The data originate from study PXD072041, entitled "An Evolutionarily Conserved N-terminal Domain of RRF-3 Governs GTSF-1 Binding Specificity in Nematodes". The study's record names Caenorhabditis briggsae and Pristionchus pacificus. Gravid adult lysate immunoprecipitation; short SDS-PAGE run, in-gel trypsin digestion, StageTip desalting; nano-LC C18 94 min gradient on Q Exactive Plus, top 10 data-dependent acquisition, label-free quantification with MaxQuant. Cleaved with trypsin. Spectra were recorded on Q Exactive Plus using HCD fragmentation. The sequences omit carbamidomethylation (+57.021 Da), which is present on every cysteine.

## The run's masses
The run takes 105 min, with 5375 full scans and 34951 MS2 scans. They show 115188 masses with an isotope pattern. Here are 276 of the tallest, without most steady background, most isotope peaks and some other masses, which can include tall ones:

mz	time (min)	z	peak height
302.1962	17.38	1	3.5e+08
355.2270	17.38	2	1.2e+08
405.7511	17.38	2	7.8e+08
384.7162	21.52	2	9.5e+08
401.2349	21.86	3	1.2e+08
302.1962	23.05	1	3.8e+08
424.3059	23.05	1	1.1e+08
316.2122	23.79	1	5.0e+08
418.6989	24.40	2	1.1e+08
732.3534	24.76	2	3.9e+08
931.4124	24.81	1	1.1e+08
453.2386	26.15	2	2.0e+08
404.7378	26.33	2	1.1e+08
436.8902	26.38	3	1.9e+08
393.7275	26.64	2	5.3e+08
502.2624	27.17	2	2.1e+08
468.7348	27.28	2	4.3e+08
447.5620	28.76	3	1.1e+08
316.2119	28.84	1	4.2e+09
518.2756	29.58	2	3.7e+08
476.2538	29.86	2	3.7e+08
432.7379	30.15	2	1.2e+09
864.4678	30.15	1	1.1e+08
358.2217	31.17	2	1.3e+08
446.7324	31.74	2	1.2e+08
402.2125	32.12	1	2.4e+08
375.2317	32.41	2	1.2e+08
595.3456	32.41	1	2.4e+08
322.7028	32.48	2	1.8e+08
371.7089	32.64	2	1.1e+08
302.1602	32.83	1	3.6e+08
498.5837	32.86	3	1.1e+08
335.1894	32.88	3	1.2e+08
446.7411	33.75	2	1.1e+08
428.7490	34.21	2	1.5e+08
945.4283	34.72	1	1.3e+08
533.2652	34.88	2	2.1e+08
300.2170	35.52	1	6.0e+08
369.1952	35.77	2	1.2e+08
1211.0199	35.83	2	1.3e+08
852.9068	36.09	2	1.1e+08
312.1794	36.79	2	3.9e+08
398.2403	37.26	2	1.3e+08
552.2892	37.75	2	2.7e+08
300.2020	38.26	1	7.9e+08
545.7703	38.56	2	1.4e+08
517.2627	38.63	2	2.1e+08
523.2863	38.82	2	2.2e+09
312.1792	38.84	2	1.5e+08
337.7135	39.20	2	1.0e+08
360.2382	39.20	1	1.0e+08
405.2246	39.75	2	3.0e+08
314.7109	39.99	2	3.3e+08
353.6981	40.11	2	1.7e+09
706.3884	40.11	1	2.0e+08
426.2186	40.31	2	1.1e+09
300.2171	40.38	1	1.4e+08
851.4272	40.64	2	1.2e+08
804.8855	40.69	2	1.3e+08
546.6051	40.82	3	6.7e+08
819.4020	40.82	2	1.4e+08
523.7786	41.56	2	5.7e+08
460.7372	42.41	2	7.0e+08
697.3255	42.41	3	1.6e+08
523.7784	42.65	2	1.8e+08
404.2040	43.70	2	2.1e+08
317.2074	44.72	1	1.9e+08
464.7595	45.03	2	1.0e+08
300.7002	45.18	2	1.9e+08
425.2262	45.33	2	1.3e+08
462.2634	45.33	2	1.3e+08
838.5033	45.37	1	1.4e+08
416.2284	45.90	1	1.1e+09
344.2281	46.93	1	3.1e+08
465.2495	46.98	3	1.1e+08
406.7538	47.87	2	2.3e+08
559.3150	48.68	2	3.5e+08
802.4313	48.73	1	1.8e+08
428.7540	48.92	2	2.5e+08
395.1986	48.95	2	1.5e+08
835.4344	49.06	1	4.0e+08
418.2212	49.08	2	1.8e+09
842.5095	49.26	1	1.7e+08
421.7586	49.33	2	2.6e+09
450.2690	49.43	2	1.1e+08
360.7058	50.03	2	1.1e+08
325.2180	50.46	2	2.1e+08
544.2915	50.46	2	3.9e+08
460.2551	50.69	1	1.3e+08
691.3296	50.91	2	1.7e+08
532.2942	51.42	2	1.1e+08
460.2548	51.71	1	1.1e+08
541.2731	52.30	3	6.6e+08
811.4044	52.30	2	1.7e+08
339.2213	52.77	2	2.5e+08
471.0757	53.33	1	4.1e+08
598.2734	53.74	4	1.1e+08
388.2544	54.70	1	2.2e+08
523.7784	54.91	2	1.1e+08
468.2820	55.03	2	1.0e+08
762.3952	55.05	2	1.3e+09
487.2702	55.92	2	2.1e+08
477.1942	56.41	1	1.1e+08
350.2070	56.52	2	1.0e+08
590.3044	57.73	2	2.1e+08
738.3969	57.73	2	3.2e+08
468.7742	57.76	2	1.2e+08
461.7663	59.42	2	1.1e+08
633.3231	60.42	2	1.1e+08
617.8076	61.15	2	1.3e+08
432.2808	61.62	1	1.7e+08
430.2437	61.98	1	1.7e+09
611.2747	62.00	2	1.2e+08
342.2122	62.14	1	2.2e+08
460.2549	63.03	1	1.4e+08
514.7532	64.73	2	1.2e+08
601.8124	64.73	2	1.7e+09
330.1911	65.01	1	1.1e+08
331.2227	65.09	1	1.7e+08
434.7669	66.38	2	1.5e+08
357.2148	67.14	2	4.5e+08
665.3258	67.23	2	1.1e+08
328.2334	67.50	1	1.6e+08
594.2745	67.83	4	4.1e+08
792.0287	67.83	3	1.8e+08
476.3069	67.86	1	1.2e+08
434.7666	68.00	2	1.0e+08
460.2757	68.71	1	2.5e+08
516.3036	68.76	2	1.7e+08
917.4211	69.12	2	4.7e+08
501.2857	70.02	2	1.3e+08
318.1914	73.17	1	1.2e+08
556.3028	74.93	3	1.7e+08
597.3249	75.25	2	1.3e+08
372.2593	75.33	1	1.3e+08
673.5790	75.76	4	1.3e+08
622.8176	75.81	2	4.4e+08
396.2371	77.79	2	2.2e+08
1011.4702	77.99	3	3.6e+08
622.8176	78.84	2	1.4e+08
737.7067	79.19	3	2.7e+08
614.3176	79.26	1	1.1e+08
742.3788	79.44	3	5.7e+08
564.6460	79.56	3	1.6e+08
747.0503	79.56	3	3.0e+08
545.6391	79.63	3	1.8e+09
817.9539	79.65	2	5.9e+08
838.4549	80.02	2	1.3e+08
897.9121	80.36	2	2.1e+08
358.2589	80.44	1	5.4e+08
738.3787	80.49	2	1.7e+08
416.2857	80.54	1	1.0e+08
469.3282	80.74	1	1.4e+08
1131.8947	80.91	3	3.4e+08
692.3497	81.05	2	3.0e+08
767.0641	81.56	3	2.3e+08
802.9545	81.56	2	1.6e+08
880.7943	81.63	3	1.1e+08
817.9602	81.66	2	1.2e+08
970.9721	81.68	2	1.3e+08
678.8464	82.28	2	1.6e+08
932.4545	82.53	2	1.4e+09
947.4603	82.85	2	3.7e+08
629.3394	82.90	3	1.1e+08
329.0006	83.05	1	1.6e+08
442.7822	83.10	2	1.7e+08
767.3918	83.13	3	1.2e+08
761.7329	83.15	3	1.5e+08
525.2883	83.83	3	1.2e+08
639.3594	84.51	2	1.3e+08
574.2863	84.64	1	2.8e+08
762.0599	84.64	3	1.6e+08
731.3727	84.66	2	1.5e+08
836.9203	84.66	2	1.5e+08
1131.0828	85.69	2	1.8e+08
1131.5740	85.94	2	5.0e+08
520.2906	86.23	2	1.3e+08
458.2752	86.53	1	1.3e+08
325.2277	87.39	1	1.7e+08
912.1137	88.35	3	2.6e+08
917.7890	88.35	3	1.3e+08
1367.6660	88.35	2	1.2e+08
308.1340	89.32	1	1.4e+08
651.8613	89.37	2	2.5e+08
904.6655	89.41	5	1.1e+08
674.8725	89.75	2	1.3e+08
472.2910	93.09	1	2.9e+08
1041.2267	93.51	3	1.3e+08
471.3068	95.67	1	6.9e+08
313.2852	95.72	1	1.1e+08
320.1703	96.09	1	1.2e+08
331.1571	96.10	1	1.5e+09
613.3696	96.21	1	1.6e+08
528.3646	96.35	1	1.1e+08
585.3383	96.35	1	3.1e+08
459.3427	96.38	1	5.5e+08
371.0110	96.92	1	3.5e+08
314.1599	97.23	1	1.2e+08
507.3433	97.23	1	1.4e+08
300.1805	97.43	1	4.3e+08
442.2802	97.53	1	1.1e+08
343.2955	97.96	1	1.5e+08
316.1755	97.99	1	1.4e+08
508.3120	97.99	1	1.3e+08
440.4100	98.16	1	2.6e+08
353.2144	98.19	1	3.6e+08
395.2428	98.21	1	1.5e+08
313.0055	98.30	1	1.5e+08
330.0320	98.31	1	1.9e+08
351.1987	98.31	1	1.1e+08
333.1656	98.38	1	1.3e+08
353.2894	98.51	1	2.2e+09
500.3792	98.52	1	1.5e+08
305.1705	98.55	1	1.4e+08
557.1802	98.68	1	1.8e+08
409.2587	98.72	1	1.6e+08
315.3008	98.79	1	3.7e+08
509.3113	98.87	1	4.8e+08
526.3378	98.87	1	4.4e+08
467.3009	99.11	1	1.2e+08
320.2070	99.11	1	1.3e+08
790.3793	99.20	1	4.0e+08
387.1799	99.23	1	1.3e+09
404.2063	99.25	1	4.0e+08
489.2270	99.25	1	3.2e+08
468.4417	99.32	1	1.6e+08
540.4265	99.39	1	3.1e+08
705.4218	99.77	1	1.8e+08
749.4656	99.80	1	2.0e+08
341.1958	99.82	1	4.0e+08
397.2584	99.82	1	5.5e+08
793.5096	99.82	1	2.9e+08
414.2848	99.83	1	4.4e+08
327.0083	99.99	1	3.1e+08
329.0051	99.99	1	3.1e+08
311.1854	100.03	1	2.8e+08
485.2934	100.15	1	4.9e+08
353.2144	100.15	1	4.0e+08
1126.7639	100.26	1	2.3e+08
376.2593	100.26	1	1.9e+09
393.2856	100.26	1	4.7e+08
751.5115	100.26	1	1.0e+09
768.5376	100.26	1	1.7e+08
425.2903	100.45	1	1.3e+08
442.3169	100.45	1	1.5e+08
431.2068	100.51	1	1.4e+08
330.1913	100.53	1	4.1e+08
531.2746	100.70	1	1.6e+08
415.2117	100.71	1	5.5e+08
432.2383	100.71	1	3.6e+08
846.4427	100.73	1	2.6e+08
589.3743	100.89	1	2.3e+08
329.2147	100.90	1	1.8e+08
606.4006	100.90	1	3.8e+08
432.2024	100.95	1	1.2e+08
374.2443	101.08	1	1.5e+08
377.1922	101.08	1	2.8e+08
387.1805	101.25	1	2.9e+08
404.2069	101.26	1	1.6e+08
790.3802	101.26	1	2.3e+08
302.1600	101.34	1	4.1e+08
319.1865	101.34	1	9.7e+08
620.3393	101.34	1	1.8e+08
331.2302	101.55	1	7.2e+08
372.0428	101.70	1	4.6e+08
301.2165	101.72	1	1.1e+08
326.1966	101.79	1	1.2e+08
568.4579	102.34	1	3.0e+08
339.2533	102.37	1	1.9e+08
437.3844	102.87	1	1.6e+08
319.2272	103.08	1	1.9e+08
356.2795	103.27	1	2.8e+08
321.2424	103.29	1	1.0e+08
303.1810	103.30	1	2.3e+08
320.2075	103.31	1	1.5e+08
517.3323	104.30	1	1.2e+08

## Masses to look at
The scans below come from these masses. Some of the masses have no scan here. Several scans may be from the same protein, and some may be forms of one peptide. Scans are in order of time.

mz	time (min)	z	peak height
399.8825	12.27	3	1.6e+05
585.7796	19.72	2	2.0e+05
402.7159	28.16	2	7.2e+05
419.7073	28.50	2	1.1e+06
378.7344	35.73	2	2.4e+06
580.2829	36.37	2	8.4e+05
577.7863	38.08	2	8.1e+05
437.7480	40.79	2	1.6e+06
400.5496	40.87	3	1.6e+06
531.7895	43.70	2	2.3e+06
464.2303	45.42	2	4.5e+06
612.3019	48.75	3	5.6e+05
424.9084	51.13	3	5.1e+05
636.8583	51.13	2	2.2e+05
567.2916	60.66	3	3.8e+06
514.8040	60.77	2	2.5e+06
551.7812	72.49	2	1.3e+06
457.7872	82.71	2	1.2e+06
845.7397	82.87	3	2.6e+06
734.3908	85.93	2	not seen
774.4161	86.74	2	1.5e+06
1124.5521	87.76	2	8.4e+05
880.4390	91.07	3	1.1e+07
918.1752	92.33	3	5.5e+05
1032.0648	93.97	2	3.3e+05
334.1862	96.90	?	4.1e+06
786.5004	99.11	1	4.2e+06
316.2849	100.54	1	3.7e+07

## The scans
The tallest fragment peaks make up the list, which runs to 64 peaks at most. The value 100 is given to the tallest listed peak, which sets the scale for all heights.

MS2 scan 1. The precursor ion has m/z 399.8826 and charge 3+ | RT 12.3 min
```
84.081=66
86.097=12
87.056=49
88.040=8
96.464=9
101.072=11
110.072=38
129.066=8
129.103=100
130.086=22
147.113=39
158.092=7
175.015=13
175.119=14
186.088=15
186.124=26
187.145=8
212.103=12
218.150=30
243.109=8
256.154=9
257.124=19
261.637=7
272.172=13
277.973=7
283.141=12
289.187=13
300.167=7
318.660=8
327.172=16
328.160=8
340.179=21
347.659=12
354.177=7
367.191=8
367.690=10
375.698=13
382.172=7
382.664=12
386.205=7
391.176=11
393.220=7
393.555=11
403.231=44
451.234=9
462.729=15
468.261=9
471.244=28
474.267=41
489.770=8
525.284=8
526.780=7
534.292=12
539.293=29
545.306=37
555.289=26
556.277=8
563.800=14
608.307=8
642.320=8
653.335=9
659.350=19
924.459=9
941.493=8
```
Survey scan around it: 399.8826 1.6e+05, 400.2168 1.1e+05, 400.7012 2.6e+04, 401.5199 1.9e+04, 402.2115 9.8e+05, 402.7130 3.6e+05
Marked peaks: [(147.113, "y1 +K"), (218.150, "y2 +A"), (289.187, "y3 +A"), (403.231, "y4 +N"), (474.267, "y5 +A"), (545.306, "y6 +A"), (659.350, "y7 +N"), (941.493, "y10 +PNA"), (471.244, "y10++"), (563.800, "y12++ +GK"), (129.066, "b2 +AG"), (468.261, "b5 +KPN"), (539.293, "b6 +A"), (653.335, "b7 +N"), (327.172, "b7++"), (129.103, "y1-H2O"), (130.086, "y1-NH3"), (386.205, "y4-NH3"), (642.320, "y7-NH3"), (924.459, "y10-NH3"), (462.729, "y10-NH3++"), (526.780, "y11-NH3++"), (555.289, "y12-NH3++"), (451.234, "b5-NH3"), (261.637, "b6-NH3++"), (318.660, "b7-NH3++"), (354.177, "b8-NH3++"), (101.072, "a2"), (158.092, "internal NA-CO"), (186.088, "internal NA"), (186.124, "internal GK"), (212.103, "internal PN"), (257.124, "internal ANA"), (283.141, "internal PNA"), (328.160, "internal ANAA"), (84.081, "Imm-K-NH3"), (87.056, "Imm-N")]
Plausible peptides:
1. AGKPNANAANAAK, 0.99

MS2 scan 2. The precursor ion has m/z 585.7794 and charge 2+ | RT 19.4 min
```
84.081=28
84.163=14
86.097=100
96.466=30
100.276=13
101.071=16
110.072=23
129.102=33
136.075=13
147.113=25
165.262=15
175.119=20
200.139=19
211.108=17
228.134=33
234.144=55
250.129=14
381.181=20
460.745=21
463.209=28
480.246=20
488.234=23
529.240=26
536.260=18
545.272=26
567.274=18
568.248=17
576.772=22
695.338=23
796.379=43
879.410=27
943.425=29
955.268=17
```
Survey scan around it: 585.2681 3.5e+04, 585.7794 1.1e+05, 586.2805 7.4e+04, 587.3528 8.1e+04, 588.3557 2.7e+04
Marked peaks: [(147.113, "y1 +K"), (234.144, "y2 +S"), (381.181, "y3 +M[+15.9949]"), (480.246, "y4 +V"), (695.338, "y6 +NT"), (796.379, "y7 +T"), (943.425, "y8 +M[+15.9949]"), (529.240, "y9++ +N"), (228.134, "b2 +LN"), (129.102, "y1-H2O"), (463.209, "y8-H2O++"), (211.108, "b2-NH3"), (200.139, "a2"), (576.772, "prec-H2O++"), (84.081, "Imm-K-NH3"), (86.097, "Imm-L/I")]
Plausible peptides:
1. LNM[+15.9949]TNTVM[+15.9949]SK, 0.99

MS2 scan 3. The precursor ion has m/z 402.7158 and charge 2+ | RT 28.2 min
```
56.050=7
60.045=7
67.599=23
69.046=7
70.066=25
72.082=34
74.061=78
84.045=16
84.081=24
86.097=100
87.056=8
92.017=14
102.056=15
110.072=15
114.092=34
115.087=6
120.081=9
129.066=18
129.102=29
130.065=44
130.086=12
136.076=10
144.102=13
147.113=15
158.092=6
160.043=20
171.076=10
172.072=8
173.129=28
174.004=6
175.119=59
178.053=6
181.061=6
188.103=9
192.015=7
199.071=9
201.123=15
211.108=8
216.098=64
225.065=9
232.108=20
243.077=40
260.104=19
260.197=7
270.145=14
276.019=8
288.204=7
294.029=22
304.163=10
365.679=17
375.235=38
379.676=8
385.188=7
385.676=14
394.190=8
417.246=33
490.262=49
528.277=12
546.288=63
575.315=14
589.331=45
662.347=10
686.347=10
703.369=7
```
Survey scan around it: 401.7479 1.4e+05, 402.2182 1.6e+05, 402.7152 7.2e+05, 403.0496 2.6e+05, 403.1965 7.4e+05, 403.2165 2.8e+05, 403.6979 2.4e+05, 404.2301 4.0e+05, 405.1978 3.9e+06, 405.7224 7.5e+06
Marked peaks: [(175.119, "y1 +R"), (288.204, "y2 +L"), (375.235, "y3 +S"), (490.262, "y4 +D"), (589.331, "y5 +V"), (703.369, "y6 +N"), (216.098, "b2 +TN"), (158.092, "y1-NH3"), (686.347, "y6-NH3"), (199.071, "b2-NH3"), (74.061, "a1"), (188.103, "a2"), (60.045, "Imm-S"), (72.082, "Imm-V"), (86.097, "Imm-L/I"), (87.056, "Imm-N")]
Plausible peptides:
1. TNVDSLR, 0.99

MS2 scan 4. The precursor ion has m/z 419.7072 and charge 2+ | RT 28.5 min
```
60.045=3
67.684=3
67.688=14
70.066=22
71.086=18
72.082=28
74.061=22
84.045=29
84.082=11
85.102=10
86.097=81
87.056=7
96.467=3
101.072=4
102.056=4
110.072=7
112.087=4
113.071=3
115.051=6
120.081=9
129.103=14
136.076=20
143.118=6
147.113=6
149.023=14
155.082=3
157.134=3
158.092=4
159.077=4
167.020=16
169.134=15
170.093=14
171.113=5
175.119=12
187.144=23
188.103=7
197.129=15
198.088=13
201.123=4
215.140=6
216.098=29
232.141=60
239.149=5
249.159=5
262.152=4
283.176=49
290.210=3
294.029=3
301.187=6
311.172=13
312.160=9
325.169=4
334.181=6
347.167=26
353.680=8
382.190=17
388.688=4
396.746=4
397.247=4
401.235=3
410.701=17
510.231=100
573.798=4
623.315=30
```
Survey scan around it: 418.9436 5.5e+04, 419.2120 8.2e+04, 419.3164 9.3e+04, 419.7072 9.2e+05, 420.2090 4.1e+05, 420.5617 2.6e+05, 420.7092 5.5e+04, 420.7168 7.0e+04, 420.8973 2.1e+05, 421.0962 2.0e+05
Marked peaks: [(175.119, "y1 +R"), (232.141, "y2 +G"), (347.167, "y3 +D"), (510.231, "y4 +Y"), (623.315, "y5 +L"), (312.160, "y5++"), (115.051, "b2 +GG"), (216.098, "b3 +T"), (158.092, "y1-NH3"), (353.680, "y6-H2O++"), (382.190, "y7-H2O++"), (198.088, "b3-H2O"), (311.172, "b4-H2O"), (87.056, "a2"), (188.103, "a3"), (410.701, "prec-H2O++"), (159.077, "internal GT"), (187.144, "internal TL-CO"), (197.129, "internal TL-H2O"), (215.140, "internal TL"), (74.061, "Imm-T"), (86.097, "Imm-L/I"), (112.087, "Imm-R-NH3"), (136.076, "Imm-Y")]
Plausible peptides:
1. GGTLYDGR, 0.90

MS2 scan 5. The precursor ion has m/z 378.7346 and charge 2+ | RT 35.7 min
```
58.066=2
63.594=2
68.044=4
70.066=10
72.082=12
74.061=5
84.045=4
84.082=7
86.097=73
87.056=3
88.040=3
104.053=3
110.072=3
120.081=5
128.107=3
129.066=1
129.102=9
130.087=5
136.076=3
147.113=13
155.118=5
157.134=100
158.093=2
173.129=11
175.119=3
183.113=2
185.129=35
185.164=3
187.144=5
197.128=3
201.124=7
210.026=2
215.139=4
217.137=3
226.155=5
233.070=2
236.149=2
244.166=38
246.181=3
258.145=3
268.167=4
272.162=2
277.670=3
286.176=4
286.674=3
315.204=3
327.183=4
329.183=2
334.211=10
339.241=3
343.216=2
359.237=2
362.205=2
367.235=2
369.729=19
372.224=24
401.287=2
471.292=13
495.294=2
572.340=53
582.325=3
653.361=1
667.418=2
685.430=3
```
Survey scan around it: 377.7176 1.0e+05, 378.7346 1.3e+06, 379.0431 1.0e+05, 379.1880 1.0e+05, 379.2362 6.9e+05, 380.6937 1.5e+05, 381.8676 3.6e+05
Marked peaks: [(147.113, "y1 +K"), (244.166, "y2 +P"), (315.204, "y3 +A"), (372.224, "y4 +G"), (471.292, "y5 +V"), (236.149, "y5++"), (572.340, "y6 +T"), (286.674, "y6++"), (685.430, "y7 +L"), (343.216, "y7++"), (185.129, "b2 +AL"), (286.176, "b3 +T"), (129.102, "y1-H2O"), (130.087, "y1-NH3"), (226.155, "y2-H2O"), (277.670, "y6-H2O++"), (667.418, "y7-H2O"), (334.211, "y7-H2O++"), (268.167, "b3-H2O"), (367.235, "b4-H2O"), (495.294, "b6-H2O"), (157.134, "a2"), (369.729, "prec-H2O++"), (129.066, "internal GA"), (173.129, "internal TV-CO"), (183.113, "internal TV-H2O"), (187.144, "internal LT-CO"), (197.128, "internal LT-H2O"), (201.124, "internal TV"), (215.139, "internal LT"), (258.145, "internal TVG"), (329.183, "internal TVGA"), (70.066, "Imm-P"), (72.082, "Imm-V"), (74.061, "Imm-T"), (84.082, "Imm-K-NH3"), (86.097, "Imm-L/I")]
Plausible peptides:
1. ALTVGAPK, 0.99

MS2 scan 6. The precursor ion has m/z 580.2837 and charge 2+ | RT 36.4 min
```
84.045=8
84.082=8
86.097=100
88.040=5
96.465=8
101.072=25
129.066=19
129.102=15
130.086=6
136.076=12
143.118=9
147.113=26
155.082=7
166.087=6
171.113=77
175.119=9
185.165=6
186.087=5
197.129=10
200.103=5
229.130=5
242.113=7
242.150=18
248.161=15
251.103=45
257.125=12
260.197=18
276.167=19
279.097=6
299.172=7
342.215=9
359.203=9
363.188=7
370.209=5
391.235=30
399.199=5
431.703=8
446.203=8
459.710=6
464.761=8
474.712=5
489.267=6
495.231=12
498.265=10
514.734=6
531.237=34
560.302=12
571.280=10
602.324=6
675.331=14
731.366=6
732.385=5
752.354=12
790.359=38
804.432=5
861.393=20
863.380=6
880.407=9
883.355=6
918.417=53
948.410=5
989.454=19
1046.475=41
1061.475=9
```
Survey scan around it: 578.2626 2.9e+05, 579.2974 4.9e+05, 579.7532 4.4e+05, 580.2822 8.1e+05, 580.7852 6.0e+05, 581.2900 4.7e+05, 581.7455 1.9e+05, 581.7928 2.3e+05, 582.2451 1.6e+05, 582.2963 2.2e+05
Marked peaks: [(147.113, "y1 +K"), (260.197, "y2 +I"), (489.267, "y4 +ND"), (560.302, "y5 +A"), (675.331, "y6 +D"), (790.359, "y7 +D"), (861.393, "y8 +A"), (918.417, "y9 +G"), (459.710, "y9++"), (989.454, "y10 +A"), (495.231, "y10++"), (1046.475, "y11 +G"), (171.113, "b2 +LG"), (242.150, "b3 +A"), (299.172, "b4 +G"), (370.209, "b5 +A"), (129.102, "y1-H2O"), (130.086, "y1-NH3"), (514.734, "y11-H2O++"), (143.118, "a2"), (342.215, "a5"), (571.280, "prec-H2O++"), (101.072, "internal GA-CO"), (129.066, "internal GA"), (186.087, "internal AN"), (200.103, "internal AGA"), (257.125, "internal GAGA"), (84.082, "Imm-K-NH3"), (86.097, "Imm-L/I"), (88.040, "Imm-D")]
Plausible peptides:
1. LGAGADDANDIK, 0.99

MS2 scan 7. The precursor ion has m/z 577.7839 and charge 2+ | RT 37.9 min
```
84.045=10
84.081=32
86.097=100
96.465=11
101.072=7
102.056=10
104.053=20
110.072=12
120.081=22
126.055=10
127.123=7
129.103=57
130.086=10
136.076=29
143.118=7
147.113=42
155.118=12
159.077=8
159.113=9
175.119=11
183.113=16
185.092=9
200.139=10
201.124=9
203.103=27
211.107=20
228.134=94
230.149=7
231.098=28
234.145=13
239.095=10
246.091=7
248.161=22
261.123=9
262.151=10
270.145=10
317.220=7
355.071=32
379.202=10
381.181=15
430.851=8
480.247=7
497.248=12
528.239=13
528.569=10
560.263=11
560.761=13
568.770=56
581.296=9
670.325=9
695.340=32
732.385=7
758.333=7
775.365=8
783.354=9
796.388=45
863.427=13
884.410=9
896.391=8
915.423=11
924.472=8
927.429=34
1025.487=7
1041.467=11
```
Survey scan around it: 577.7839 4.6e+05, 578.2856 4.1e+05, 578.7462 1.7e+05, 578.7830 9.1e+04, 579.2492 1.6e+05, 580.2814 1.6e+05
Compared with scan 2, this peptide measures about 15.99 Da lighter. Recurring here: that scan's b2, y1, y2, y3, y4, y6 and y7. Shifted by that mass: scan 2's y8 to 927.429.
Marked peaks: [(147.113, "y1 +K"), (234.145, "y2 +S"), (381.181, "y3 +M[+15.9949]"), (480.247, "y4 +V"), (581.296, "y5 +T"), (695.340, "y6 +N"), (796.388, "y7 +T"), (927.429, "y8 +M"), (1041.467, "y9 +N"), (228.134, "b2 +LN"), (129.103, "y1-H2O"), (130.086, "y1-NH3"), (732.385, "y7-CH4SO"), (863.427, "y8-CH4SO"), (211.107, "b2-NH3"), (200.139, "a2"), (568.770, "prec-H2O++"), (183.113, "internal TV-H2O"), (201.124, "internal TV"), (246.091, "internal NM"), (84.081, "Imm-K-NH3"), (86.097, "Imm-L/I"), (104.053, "Imm-M")]
Plausible peptides:
1. LNMTNTVM[+15.9949]SK, 0.99

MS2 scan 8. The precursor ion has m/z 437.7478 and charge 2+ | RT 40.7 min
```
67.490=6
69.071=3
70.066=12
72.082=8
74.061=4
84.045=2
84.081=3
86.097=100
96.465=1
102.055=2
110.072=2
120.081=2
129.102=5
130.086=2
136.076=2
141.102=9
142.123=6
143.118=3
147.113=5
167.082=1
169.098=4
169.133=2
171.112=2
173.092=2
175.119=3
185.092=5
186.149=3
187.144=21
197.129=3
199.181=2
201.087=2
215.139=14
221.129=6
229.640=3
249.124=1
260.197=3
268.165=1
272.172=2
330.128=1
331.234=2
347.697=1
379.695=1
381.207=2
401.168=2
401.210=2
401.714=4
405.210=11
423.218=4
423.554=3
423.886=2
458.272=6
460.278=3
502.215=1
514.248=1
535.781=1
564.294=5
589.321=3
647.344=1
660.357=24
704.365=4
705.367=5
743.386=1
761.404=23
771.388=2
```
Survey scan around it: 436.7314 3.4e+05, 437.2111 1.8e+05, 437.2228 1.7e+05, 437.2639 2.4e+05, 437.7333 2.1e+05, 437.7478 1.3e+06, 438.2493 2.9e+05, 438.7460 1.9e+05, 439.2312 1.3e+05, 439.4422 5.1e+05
Marked peaks: [(147.113, "y1 +K"), (260.197, "y2 +L"), (331.234, "y3 +A"), (460.278, "y4 +E"), (589.321, "y5 +E"), (660.357, "y6 +A"), (761.404, "y7 +T"), (381.207, "y7++"), (215.139, "b2 +IT"), (129.102, "y1-H2O"), (130.086, "y1-NH3"), (197.129, "b2-H2O"), (268.165, "b3-H2O"), (187.144, "a2"), (173.092, "internal TA"), (201.087, "internal AE"), (330.128, "internal AEE"), (401.168, "internal AEEA"), (74.061, "Imm-T"), (84.045, "Imm-E-H2O"), (84.081, "Imm-K-NH3"), (86.097, "Imm-L/I"), (102.055, "Imm-E")]
Plausible peptides:
1. ITAEEALK, 0.99

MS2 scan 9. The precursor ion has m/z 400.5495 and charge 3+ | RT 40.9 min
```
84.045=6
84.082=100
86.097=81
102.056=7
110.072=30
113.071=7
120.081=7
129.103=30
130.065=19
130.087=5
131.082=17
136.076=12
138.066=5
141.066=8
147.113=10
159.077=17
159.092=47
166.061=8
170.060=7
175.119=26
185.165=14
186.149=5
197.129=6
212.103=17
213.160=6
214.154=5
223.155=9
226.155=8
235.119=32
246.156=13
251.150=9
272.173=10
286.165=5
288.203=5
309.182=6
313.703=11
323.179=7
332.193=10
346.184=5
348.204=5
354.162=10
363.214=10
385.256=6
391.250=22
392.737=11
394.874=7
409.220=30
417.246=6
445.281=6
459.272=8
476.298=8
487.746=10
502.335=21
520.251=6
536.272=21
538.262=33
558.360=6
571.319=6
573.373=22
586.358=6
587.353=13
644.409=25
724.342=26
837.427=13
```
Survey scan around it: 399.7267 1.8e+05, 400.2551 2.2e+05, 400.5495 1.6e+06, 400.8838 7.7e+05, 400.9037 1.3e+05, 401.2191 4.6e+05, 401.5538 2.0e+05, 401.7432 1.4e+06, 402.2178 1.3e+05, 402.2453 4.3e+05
Marked peaks: [(175.119, "y1 +R"), (246.156, "y2 +A"), (409.220, "y3 +Y"), (538.262, "y4 +E"), (724.342, "y5 +W"), (837.427, "y6 +I"), (487.746, "y7++ +H"), (536.272, "y8++ +P"), (226.155, "b2 +KP"), (363.214, "b3 +H"), (476.298, "b4 +I"), (520.251, "y4-H2O"), (354.162, "y5-NH3++"), (346.184, "b3-NH3"), (459.272, "b4-NH3"), (323.179, "b5-NH3++"), (394.874, "prec-NH3+++"), (223.155, "internal HI-CO"), (235.119, "internal PH"), (251.150, "internal HI"), (348.204, "internal PHI"), (84.045, "Imm-E-H2O"), (84.082, "Imm-K-NH3"), (86.097, "Imm-L/I"), (102.056, "Imm-E"), (110.072, "Imm-H"), (136.076, "Imm-Y"), (159.092, "Imm-W")]
Plausible peptides:
1. KPHIWEYAR, 0.99

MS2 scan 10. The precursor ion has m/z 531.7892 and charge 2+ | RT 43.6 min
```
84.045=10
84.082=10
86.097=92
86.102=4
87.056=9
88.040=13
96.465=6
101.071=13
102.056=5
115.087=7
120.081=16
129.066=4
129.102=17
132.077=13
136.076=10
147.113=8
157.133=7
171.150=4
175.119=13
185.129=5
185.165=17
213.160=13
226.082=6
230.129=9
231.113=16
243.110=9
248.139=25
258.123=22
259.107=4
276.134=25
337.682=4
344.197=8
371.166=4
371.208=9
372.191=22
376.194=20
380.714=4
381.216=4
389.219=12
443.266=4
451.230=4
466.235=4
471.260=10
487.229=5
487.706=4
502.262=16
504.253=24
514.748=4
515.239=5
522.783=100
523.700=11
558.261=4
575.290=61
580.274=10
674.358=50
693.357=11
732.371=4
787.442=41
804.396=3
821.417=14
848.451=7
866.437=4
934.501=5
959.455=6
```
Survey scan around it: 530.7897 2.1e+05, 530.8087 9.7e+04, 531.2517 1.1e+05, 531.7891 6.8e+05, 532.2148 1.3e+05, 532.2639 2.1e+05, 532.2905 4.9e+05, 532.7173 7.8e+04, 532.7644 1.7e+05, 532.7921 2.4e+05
Marked peaks: [(175.119, "y1 +R"), (376.194, "y4 +GGS"), (504.253, "y5 +Q"), (575.290, "y6 +A"), (674.358, "y7 +V"), (337.682, "y7++"), (787.442, "y8 +I"), (276.134, "b2 +QF"), (389.219, "b3 +I"), (487.229, "y5-NH3"), (558.261, "y6-NH3"), (258.123, "b2-H2O"), (259.107, "b2-NH3"), (371.208, "b3-H2O"), (372.191, "b3-NH3"), (471.260, "b4-NH3"), (101.071, "a1"), (248.139, "a2"), (522.783, "prec-H2O++"), (185.165, "internal IV-CO"), (213.160, "internal IV"), (84.045, "Imm-Q-NH3"), (86.097, "Imm-L/I"), (120.081, "Imm-F")]
Plausible peptides:
1. QFIVAQGGSR, 0.99
Probably co-isolated: NQQIEFER [z=2] - b2 243.110, b3 371.166, y3 451.230, y4 580.274, y5 693.357, y6 821.417

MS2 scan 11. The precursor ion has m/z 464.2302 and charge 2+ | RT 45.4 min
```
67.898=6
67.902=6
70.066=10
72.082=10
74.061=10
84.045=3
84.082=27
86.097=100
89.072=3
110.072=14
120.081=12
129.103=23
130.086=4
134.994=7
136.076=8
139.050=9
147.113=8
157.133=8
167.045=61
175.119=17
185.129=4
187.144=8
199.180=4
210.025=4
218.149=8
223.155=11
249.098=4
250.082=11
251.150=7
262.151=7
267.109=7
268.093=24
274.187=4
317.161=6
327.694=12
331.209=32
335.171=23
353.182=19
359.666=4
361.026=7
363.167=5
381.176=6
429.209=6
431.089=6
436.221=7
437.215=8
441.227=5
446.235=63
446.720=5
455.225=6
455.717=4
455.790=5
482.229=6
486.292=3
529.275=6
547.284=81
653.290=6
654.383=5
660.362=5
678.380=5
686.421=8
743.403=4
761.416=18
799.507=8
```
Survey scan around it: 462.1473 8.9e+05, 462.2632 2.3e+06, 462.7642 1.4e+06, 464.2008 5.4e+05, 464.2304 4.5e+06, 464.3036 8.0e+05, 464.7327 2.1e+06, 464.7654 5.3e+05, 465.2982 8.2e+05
Marked peaks: no ion series assigned
Plausible peptides: unidentified

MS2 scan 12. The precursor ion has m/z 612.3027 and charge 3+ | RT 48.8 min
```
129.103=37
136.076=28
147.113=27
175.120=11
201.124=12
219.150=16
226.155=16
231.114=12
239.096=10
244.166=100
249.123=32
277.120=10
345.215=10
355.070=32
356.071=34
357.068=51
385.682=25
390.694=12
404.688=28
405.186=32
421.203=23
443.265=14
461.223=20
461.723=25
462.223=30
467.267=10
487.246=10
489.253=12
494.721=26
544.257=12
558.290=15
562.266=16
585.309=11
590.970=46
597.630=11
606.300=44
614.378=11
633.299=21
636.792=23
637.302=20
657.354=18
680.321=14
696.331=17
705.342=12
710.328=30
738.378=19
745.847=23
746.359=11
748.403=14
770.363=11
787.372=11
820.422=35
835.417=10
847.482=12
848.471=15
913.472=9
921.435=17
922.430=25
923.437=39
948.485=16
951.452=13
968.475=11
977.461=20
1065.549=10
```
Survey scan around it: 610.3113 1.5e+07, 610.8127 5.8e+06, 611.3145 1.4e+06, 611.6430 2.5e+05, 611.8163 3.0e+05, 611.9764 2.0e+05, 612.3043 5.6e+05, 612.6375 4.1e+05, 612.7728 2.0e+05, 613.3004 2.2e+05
Marked peaks: [(147.113, "y1 +K"), (244.166, "y2 +P"), (345.215, "y3 +T"), (748.403, "y7"), (847.482, "y8 +V"), (1065.549, "y10 +AM[+15.9949]"), (562.266, "b4"), (633.299, "b5 +A"), (770.363, "b6 +H"), (385.682, "b6++"), (421.203, "b7++ +A"), (494.721, "b8++ +M[+15.9949]"), (544.257, "b9++ +V"), (636.792, "b11++ +GQ"), (710.328, "b12++ +F"), (745.847, "b13++ +A"), (129.103, "y1-H2O"), (226.155, "y2-H2O"), (977.461, "y9-NH3"), (787.372, "b14-H2O++"), (590.970, "prec-CH4SO+++"), (606.300, "prec-H2O+++")]
Plausible peptides:
1. RFEEAHAM[+15.9949]VGQFATPK, 0.99

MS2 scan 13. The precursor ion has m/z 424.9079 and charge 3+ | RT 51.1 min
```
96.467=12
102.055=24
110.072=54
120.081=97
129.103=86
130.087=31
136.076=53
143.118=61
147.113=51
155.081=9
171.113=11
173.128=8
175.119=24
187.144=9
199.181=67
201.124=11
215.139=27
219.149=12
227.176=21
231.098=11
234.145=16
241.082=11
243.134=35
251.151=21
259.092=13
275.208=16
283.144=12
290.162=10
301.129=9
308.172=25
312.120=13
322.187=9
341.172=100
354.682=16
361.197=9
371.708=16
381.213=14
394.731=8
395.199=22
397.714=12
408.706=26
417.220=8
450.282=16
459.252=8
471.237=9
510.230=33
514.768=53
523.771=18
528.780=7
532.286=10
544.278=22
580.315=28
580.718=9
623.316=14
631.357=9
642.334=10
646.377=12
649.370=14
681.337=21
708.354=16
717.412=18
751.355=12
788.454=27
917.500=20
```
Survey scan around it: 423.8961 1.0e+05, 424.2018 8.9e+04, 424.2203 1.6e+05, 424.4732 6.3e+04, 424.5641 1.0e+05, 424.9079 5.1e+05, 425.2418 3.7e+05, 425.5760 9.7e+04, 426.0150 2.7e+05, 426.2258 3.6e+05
Marked peaks: [(147.113, "y1 +K"), (275.208, "y2 +K"), (646.377, "y5 +EEI"), (717.412, "y6 +A"), (788.454, "y7 +A"), (394.731, "y7++"), (917.500, "y8 +E"), (459.252, "y8++"), (523.771, "y9++ +E"), (580.315, "y10++ +L"), (227.176, "b2 +IL"), (129.103, "y1-H2O"), (130.087, "y1-NH3"), (514.768, "y9-H2O++"), (199.181, "a2"), (102.055, "Imm-E")]
Plausible peptides:
1. ILEEAAEEIKK, 0.99

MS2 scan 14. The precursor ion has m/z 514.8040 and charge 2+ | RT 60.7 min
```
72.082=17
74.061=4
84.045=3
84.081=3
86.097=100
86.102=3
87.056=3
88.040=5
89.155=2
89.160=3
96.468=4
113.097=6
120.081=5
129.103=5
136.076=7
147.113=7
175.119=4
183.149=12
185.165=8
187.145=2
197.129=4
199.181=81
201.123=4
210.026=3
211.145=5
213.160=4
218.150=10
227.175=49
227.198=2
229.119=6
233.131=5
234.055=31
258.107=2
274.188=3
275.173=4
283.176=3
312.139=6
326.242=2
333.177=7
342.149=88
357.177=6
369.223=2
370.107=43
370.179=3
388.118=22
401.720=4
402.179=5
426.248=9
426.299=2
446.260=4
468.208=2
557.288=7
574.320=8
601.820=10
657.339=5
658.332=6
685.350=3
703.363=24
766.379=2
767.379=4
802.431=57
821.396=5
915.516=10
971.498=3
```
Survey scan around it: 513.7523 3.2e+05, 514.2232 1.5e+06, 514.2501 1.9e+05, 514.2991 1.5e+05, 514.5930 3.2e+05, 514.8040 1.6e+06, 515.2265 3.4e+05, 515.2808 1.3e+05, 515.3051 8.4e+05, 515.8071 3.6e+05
Marked peaks: [(147.113, "y1 +K"), (218.150, "y2 +A"), (333.177, "y3 +D"), (446.260, "y4 +I"), (574.320, "y5 +Q"), (703.363, "y6 +E"), (802.431, "y7 +V"), (401.720, "y7++"), (915.516, "y8 +L"), (227.175, "b2 +LL"), (326.242, "b3 +V"), (129.103, "y1-H2O"), (201.123, "y2-NH3"), (557.288, "y5-NH3"), (685.350, "y6-H2O"), (199.181, "a2"), (185.165, "internal LV-CO"), (213.160, "internal LV"), (229.119, "internal VE"), (258.107, "internal EQ"), (357.177, "internal VEQ"), (72.082, "Imm-V"), (84.045, "Imm-E-H2O"), (84.081, "Imm-K-NH3"), (86.097, "Imm-L/I"), (88.040, "Imm-D")]
Plausible peptides:
1. LLVEQIDAK, 0.99

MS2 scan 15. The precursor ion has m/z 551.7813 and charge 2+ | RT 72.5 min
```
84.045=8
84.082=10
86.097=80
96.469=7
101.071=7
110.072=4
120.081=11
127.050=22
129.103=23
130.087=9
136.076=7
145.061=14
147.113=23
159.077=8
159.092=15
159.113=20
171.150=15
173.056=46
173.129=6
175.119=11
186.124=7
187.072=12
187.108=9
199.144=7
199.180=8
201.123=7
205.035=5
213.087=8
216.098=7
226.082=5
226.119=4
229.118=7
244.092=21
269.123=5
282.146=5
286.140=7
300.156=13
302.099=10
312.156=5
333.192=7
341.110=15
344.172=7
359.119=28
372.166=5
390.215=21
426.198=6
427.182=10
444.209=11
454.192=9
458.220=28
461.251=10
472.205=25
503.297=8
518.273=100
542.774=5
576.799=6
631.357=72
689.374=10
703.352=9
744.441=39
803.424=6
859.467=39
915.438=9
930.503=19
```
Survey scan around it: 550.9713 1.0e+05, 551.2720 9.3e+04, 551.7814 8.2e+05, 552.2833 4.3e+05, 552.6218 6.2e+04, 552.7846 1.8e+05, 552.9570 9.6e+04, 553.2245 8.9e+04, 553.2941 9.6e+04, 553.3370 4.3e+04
Marked peaks: [(147.113, "y1 +K"), (333.192, "y2 +W"), (390.215, "y3 +G"), (461.251, "y4 +A"), (518.273, "y5 +G"), (631.357, "y6 +I"), (744.441, "y7 +L"), (859.467, "y8 +D"), (930.503, "y9 +A"), (173.056, "b2 +GD"), (244.092, "b3 +A"), (359.119, "b4 +D"), (472.205, "b5 +L"), (129.103, "y1-H2O"), (130.087, "y1-NH3"), (226.082, "b3-H2O"), (341.110, "b4-H2O"), (454.192, "b5-H2O"), (145.061, "a2"), (216.098, "a3"), (444.209, "a5"), (542.774, "prec-H2O++"), (159.077, "internal DA-CO"), (187.072, "internal DA"), (201.123, "internal DL-CO"), (229.118, "internal DL"), (300.156, "internal ADL"), (302.099, "internal DAD"), (372.166, "internal GAGW"), (84.082, "Imm-K-NH3"), (86.097, "Imm-L/I"), (159.092, "Imm-W")]
Plausible peptides:
1. GDADLIGAGWK, 0.99

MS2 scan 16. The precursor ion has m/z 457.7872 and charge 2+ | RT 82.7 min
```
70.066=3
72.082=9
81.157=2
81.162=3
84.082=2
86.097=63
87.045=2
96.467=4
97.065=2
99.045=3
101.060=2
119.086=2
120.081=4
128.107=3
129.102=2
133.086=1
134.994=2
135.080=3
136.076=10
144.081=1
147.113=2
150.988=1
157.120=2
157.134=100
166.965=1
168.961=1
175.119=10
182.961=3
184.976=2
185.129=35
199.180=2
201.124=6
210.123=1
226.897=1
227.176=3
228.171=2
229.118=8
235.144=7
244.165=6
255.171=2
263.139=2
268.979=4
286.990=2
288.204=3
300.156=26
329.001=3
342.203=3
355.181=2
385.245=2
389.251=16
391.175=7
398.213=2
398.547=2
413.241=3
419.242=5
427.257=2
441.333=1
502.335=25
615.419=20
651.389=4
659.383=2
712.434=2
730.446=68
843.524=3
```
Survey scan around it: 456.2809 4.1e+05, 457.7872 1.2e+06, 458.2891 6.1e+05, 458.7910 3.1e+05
Marked peaks: [(175.119, "y1 +R"), (288.204, "y2 +L"), (389.251, "y3 +T"), (502.335, "y4 +L"), (615.419, "y5 +L"), (730.446, "y6 +D"), (843.524, "y7 +L"), (185.129, "b2 +AL"), (300.156, "b3 +D"), (413.241, "b4 +L"), (712.434, "y6-H2O"), (157.134, "a2"), (385.245, "a4"), (199.180, "internal LL-CO"), (201.124, "internal LD-CO"), (227.176, "internal LL"), (229.118, "internal LD"), (342.203, "internal LDL"), (86.097, "Imm-L/I")]
Plausible peptides:
1. ALDLLTLR, 0.99

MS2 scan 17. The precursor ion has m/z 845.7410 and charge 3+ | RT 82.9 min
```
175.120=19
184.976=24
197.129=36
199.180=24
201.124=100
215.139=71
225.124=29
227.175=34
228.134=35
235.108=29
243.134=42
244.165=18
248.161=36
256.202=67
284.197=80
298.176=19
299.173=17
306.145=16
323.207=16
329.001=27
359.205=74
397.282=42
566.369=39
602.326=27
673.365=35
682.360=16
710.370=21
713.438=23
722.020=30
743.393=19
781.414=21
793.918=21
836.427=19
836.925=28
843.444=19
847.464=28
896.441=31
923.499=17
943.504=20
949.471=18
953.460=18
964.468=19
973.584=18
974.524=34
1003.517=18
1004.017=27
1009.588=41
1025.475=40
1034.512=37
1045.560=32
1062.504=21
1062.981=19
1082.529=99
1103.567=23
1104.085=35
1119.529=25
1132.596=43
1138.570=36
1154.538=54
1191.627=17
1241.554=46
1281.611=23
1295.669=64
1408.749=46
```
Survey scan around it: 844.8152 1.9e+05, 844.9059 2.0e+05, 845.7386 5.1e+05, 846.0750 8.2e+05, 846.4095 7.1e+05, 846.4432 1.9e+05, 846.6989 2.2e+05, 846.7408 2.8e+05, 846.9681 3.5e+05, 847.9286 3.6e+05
Marked peaks: [(248.161, "y2 +TK"), (710.370, "y6"), (781.414, "y7 +A"), (896.441, "y8 +D"), (1025.475, "y9 +E"), (1154.538, "y10 +E"), (1241.554, "y11 +S"), (1082.529, "y19++"), (722.020, "y19+++"), (243.134, "b2 +EI"), (225.124, "b2-H2O"), (682.360, "b12-H2O++"), (215.139, "a2")]
Plausible peptides:
1. EIEPPFKPDIQSEEDASLFDTK, 0.90

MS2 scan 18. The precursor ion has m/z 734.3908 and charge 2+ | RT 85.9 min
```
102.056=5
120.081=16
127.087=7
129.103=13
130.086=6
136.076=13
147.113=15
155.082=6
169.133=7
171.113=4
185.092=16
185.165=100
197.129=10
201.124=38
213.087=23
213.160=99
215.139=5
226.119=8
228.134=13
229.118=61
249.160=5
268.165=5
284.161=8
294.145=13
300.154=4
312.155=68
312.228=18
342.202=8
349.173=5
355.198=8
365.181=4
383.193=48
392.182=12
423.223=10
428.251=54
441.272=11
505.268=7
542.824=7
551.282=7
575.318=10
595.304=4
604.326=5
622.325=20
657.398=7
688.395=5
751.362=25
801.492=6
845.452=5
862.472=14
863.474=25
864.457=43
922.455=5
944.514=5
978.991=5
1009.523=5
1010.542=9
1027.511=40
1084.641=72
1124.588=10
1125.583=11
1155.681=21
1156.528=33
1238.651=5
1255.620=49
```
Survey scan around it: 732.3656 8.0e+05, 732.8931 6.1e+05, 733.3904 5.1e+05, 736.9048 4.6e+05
Marked peaks: [(147.113, "y1 +K"), (423.223, "y3 +FE"), (551.282, "y4 +Q"), (622.325, "y5 +A"), (751.362, "y6 +E"), (1027.511, "y8 +YI"), (1255.620, "y10 +VE"), (213.160, "b2 +VI"), (312.228, "b3 +V"), (441.272, "b4 +E"), (129.103, "y1-H2O"), (130.086, "y1-NH3"), (185.165, "a2"), (342.202, "internal IVE"), (392.182, "internal VEY"), (505.268, "internal IVEY"), (102.056, "Imm-E"), (120.081, "Imm-F"), (136.076, "Imm-Y")]
Plausible peptides:
1. VIVEYIEAQFEK, 0.99

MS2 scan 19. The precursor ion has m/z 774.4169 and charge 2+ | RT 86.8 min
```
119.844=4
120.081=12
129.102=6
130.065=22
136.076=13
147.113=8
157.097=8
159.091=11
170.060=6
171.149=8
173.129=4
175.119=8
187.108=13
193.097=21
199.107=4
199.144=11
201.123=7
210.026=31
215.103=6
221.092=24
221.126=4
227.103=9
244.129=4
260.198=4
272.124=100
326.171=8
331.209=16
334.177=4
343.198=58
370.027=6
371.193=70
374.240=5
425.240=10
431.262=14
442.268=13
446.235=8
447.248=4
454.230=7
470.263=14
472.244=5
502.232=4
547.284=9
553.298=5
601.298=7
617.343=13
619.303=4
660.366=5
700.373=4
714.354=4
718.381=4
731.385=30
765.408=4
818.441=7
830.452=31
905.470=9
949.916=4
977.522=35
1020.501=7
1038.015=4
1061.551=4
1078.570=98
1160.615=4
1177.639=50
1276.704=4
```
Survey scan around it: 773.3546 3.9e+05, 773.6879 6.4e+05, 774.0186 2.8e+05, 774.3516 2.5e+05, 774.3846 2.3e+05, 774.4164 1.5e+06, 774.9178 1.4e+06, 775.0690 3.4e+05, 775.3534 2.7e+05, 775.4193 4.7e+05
Marked peaks: [(147.113, "y1 +K"), (260.198, "y2 +L"), (374.240, "y3 +N"), (431.262, "y4 +G"), (617.343, "y5 +W"), (731.385, "y6 +N"), (830.452, "y7 +V"), (977.522, "y8 +F"), (1078.570, "y9 +T"), (1177.639, "y10 +V"), (1276.704, "y11 +V"), (157.097, "b2 +VG"), (272.124, "b3 +D"), (371.193, "b4 +V"), (470.263, "b5 +V"), (718.381, "b7 +TF"), (714.354, "y6-NH3"), (1061.551, "y9-NH3"), (1160.615, "y10-NH3"), (553.298, "b6-H2O"), (700.373, "b7-H2O"), (129.102, "a2"), (244.129, "a3"), (343.198, "a4"), (442.268, "a5"), (765.408, "prec-H2O++"), (171.149, "internal VV-CO"), (173.129, "internal VT-CO"), (187.108, "internal DV-CO"), (199.144, "internal VV"), (201.123, "internal VT"), (215.103, "internal DV"), (120.081, "Imm-F"), (159.091, "Imm-W")]
Plausible peptides:
1. VGDVVTFVNWGNLK, 0.99

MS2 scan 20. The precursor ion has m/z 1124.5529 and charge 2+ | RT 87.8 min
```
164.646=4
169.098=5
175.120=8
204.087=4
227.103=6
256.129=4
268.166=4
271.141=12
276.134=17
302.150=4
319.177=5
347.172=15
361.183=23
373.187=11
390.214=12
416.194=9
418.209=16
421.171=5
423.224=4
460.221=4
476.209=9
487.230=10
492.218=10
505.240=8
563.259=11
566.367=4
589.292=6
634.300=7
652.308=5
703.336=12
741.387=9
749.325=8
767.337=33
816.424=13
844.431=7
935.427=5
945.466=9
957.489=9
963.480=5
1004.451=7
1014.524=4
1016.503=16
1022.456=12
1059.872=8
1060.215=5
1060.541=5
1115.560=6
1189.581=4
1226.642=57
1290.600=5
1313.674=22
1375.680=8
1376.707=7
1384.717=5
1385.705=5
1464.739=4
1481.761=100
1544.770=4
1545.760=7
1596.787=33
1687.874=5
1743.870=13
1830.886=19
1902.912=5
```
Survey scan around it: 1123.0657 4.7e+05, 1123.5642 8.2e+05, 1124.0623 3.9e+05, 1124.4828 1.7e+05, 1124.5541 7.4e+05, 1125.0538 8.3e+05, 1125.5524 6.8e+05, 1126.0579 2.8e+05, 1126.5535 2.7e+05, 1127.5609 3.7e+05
Marked peaks: [(175.120, "y1 +R"), (361.183, "y3 +GE"), (476.209, "y4 +D"), (589.292, "y5 +L"), (703.336, "y6 +N"), (816.424, "y7 +L"), (945.466, "y8 +E"), (1016.503, "y9 +A"), (1226.642, "y11 +PI"), (1313.674, "y12 +S"), (1384.717, "y13 +A"), (1481.761, "y14 +P"), (741.387, "y14++"), (1596.787, "y15 +D"), (1743.870, "y16 +F"), (1830.886, "y17 +S"), (276.134, "b3 +FGA"), (347.172, "b4 +A"), (418.209, "b5 +A"), (505.240, "b6 +S"), (652.308, "b7 +F"), (767.337, "b8 +D"), (935.427, "b10 +PA"), (1022.456, "b11 +S"), (1545.760, "b16"), (1464.739, "y14-NH3"), (487.230, "b6-H2O"), (634.300, "b7-H2O"), (749.325, "b8-H2O"), (1004.451, "b11-H2O"), (319.177, "a4"), (390.214, "a5"), (169.098, "internal PA"), (256.129, "internal PAS"), (271.141, "internal GAAA"), (421.171, "internal ASFD")]
Plausible peptides:
1. FGAAASFDPASPIAELNLDGER, 0.99

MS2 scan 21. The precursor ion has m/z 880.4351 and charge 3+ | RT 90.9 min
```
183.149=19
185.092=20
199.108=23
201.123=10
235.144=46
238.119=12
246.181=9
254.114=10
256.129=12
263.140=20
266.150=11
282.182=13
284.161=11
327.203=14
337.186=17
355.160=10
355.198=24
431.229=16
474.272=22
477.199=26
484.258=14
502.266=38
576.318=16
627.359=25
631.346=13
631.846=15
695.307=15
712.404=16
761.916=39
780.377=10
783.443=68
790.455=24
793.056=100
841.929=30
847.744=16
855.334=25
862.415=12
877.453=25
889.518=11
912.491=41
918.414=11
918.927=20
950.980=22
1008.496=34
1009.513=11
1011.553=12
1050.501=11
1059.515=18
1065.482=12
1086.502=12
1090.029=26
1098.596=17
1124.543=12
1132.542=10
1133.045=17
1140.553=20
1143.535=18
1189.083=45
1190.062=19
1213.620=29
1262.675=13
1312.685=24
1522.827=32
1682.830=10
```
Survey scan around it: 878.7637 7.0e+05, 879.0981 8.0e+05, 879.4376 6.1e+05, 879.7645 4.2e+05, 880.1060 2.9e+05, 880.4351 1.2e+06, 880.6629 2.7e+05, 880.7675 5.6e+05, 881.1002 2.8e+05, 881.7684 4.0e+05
Marked peaks: [(627.359, "y5"), (783.443, "y7 +GV"), (912.491, "y8 +E"), (1011.553, "y9 +V"), (1098.596, "y10 +S"), (1213.620, "y11 +D"), (1312.685, "y12 +V"), (1522.827, "y14 +PI"), (761.916, "y14++"), (841.929, "y15++ +C"), (877.453, "y16++ +A"), (950.980, "y17++ +F"), (1008.496, "y18++ +D"), (1090.029, "y19++ +Y"), (1140.553, "y20++ +T"), (1189.083, "y21++ +P"), (793.056, "y21+++"), (263.140, "b2 +VY"), (235.144, "a2"), (199.108, "internal PT"), (201.123, "internal VT"), (477.199, "internal PTYD"), (695.307, "internal PTYDFA")]
Plausible peptides:
1. VYPTYDFACPIVDSVEGVTHTLR, 0.99

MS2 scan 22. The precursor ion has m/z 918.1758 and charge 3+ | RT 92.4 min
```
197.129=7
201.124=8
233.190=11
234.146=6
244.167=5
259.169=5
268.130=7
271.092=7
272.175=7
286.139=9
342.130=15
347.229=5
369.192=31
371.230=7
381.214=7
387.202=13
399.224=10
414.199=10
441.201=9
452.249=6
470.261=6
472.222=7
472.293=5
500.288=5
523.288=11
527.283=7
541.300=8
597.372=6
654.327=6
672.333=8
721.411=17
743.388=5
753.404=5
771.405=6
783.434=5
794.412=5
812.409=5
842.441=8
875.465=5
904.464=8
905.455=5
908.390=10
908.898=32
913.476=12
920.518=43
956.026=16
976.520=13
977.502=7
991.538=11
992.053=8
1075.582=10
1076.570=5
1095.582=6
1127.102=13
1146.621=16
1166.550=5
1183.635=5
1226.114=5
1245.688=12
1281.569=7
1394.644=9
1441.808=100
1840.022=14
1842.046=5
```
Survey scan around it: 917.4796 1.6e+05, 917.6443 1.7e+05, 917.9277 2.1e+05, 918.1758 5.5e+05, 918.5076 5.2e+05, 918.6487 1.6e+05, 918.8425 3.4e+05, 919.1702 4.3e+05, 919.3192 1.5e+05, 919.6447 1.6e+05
Marked peaks: [(234.146, "y2 +SK"), (347.229, "y3 +I"), (597.372, "y5 +HI"), (875.465, "y7 +YD"), (976.520, "y8 +T"), (1075.582, "y9 +V"), (1146.621, "y10 +A"), (1245.688, "y11 +V"), (1441.808, "y13 +PV"), (721.411, "y13++"), (1840.022, "y17"), (920.518, "y17++"), (956.026, "y18++ +A"), (991.538, "y19++ +A"), (1127.102, "y22++ +GDV"), (1183.635, "y23++ +L"), (201.124, "b2 +VT"), (387.202, "b3 +W"), (500.288, "b4 +L"), (672.333, "b6 +GD"), (771.405, "b7 +V"), (842.441, "b8 +A"), (913.476, "b9 +A"), (369.192, "b3-H2O"), (654.327, "b6-H2O"), (753.404, "b7-H2O"), (472.293, "a4"), (197.129, "internal PV"), (286.139, "internal LGD"), (371.230, "internal VAVT"), (399.224, "internal PSTI"), (472.222, "internal WLGD")]
Plausible peptides:
1. VTWLGDVAAPSTIPVVAVTYDHIISK, 0.90

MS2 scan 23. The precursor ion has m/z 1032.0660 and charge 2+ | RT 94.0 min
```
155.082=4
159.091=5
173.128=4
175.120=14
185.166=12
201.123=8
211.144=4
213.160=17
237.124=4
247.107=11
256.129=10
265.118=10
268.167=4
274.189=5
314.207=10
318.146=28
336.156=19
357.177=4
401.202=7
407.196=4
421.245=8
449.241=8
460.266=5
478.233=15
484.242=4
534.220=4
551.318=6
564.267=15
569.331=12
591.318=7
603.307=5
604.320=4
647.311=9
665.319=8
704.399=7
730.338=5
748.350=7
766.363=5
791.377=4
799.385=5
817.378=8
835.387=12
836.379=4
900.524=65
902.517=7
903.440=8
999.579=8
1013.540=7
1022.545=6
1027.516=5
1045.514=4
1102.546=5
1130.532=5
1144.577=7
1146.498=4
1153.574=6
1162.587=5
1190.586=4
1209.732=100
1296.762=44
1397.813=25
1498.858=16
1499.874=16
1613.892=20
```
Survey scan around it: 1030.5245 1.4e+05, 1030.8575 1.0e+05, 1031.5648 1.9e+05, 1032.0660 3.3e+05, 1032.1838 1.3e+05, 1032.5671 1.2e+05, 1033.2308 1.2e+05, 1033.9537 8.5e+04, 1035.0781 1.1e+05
Marked peaks: [(407.196, "y3 +EMK"), (478.233, "y4 +A"), (591.318, "y5 +I"), (704.399, "y6 +L"), (900.524, "y8 +PV"), (1209.732, "y11 +PLV"), (1296.762, "y12 +S"), (1397.813, "y13 +T"), (1498.858, "y14 +T"), (1613.892, "y15 +D"), (265.118, "b2 +YT"), (336.156, "b3 +A"), (449.241, "b4 +L"), (564.267, "b5 +D"), (665.319, "b6 +T"), (766.363, "b7 +T"), (247.107, "b2-H2O"), (318.146, "b3-H2O"), (647.311, "b6-H2O"), (748.350, "b7-H2O"), (835.387, "b8-H2O"), (1045.514, "b10-H2O"), (237.124, "a2"), (421.245, "a4"), (1022.545, "prec-H2O++"), (185.166, "internal LV-CO"), (211.144, "internal PL"), (213.160, "internal LV"), (401.202, "internal TALD"), (1499.874, "y14 iso1")]
Plausible peptides:
1. YTALDTTSPLVPVLIAEMK selected as M+1, 0.99

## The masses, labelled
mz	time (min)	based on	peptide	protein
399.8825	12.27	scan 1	AGKPNANAANAAK	Glutamyl-tRNA synthetase (A0A2A6BUB6)
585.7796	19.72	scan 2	LNM[+15.9949]TNTVM[+15.9949]SK	Glutamyl-tRNA synthetase (A0A2A6BUB6)
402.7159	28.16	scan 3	TNVDSLR	Septin (A0A2A6BGK4)
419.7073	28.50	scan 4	GGTLYDGR	Glutamyl-tRNA synthetase (A0A2A6BUB6)
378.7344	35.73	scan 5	ALTVGAPK	Glutamyl-tRNA synthetase (A0A2A6BUB6)
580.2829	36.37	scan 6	LGAGADDANDIK	Ribosomal protein S6 kinase (A0A2A6BQI6)
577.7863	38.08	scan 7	LNMTNTVM[+15.9949]SK	Glutamyl-tRNA synthetase (A0A2A6BUB6)
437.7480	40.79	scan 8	ITAEEALK	Glutamyl-tRNA synthetase (A0A2A6BUB6)
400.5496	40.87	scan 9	KPHIWEYAR	Glutamyl-tRNA synthetase (A0A2A6BUB6)
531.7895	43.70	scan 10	QFIVAQGGSR	Glutamyl-tRNA synthetase (A0A2A6BUB6)
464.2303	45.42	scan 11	unassigned	-
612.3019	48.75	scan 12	RFEEAHAM[+15.9949]VGQFATPK	Glutamyl-tRNA synthetase (A0A2A6BUB6)
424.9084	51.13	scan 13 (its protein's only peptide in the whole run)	ILEEAAEEIKK	DZF domain-containing protein (A0A2A6BN48) (rests on one peptide)
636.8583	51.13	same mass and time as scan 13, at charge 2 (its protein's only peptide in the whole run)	ILEEAAEEIKK	DZF domain-containing protein (A0A2A6BN48) (rests on one peptide)
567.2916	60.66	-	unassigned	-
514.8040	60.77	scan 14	LLVEQIDAK	Glutamyl-tRNA synthetase (A0A2A6BUB6)
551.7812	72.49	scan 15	GDADLIGAGWK	Glutamyl-tRNA synthetase (A0A2A6BUB6)
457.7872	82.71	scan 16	ALDLLTLR	Septin (A0A2A6BGK4)
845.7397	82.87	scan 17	EIEPPFKPDIQSEEDASLFDTK	Ribosomal protein S6 kinase (A0A2A6BQI6)
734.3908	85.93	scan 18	VIVEYIEAQFEK	Septin (A0A2A6BGK4)
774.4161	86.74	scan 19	VGDVVTFVNWGNLK	Glutamyl-tRNA synthetase (A0A2A6BUB6)
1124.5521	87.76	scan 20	FGAAASFDPASPIAELNLDGER	Glutamyl-tRNA synthetase (A0A2A6BUB6)
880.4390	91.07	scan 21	VYPTYDFACPIVDSVEGVTHTLR	Glutamyl-tRNA synthetase (A0A2A6BUB6)
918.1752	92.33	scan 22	VTWLGDVAAPSTIPVVAVTYDHIISK	Glutamyl-tRNA synthetase (A0A2A6BUB6)
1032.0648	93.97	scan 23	YTALDTTSPLVPVLIAEMK selected as M+1	Glutamyl-tRNA synthetase (A0A2A6BUB6)
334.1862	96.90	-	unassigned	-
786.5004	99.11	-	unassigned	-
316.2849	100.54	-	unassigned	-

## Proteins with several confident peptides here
- Scans 1, 2, 4, 5, 7, 8, 9, 10, 12, 14, 15, 19, 20, 21, 22 and 23: 15 peptides of Glutamyl-tRNA synthetase (WBGene00281812, A0A2A6BUB6, Pristionchus pacificus). These scans cover residues 7-14, 30-51, 67-77, 97-104, 111-118, 152-180, 374-396, 418-436, 474-483, 508-526, 553-561, 565-578 and 610-635 of its 2356 residues.
- Scans 3, 16 and 18: 3 peptides of Septin (WBGene00275402, A0A2A6BGK4, Pristionchus pacificus). These scans cover residues 147-158, 194-201 and 312-318 of its 429 residues.
- Scans 6 and 17: 2 peptides of Ribosomal protein S6 kinase (WBGene00282720, A0A2A6BQI6, Pristionchus pacificus). These scans cover residues 334-345 and 407-428 of its 487 residues.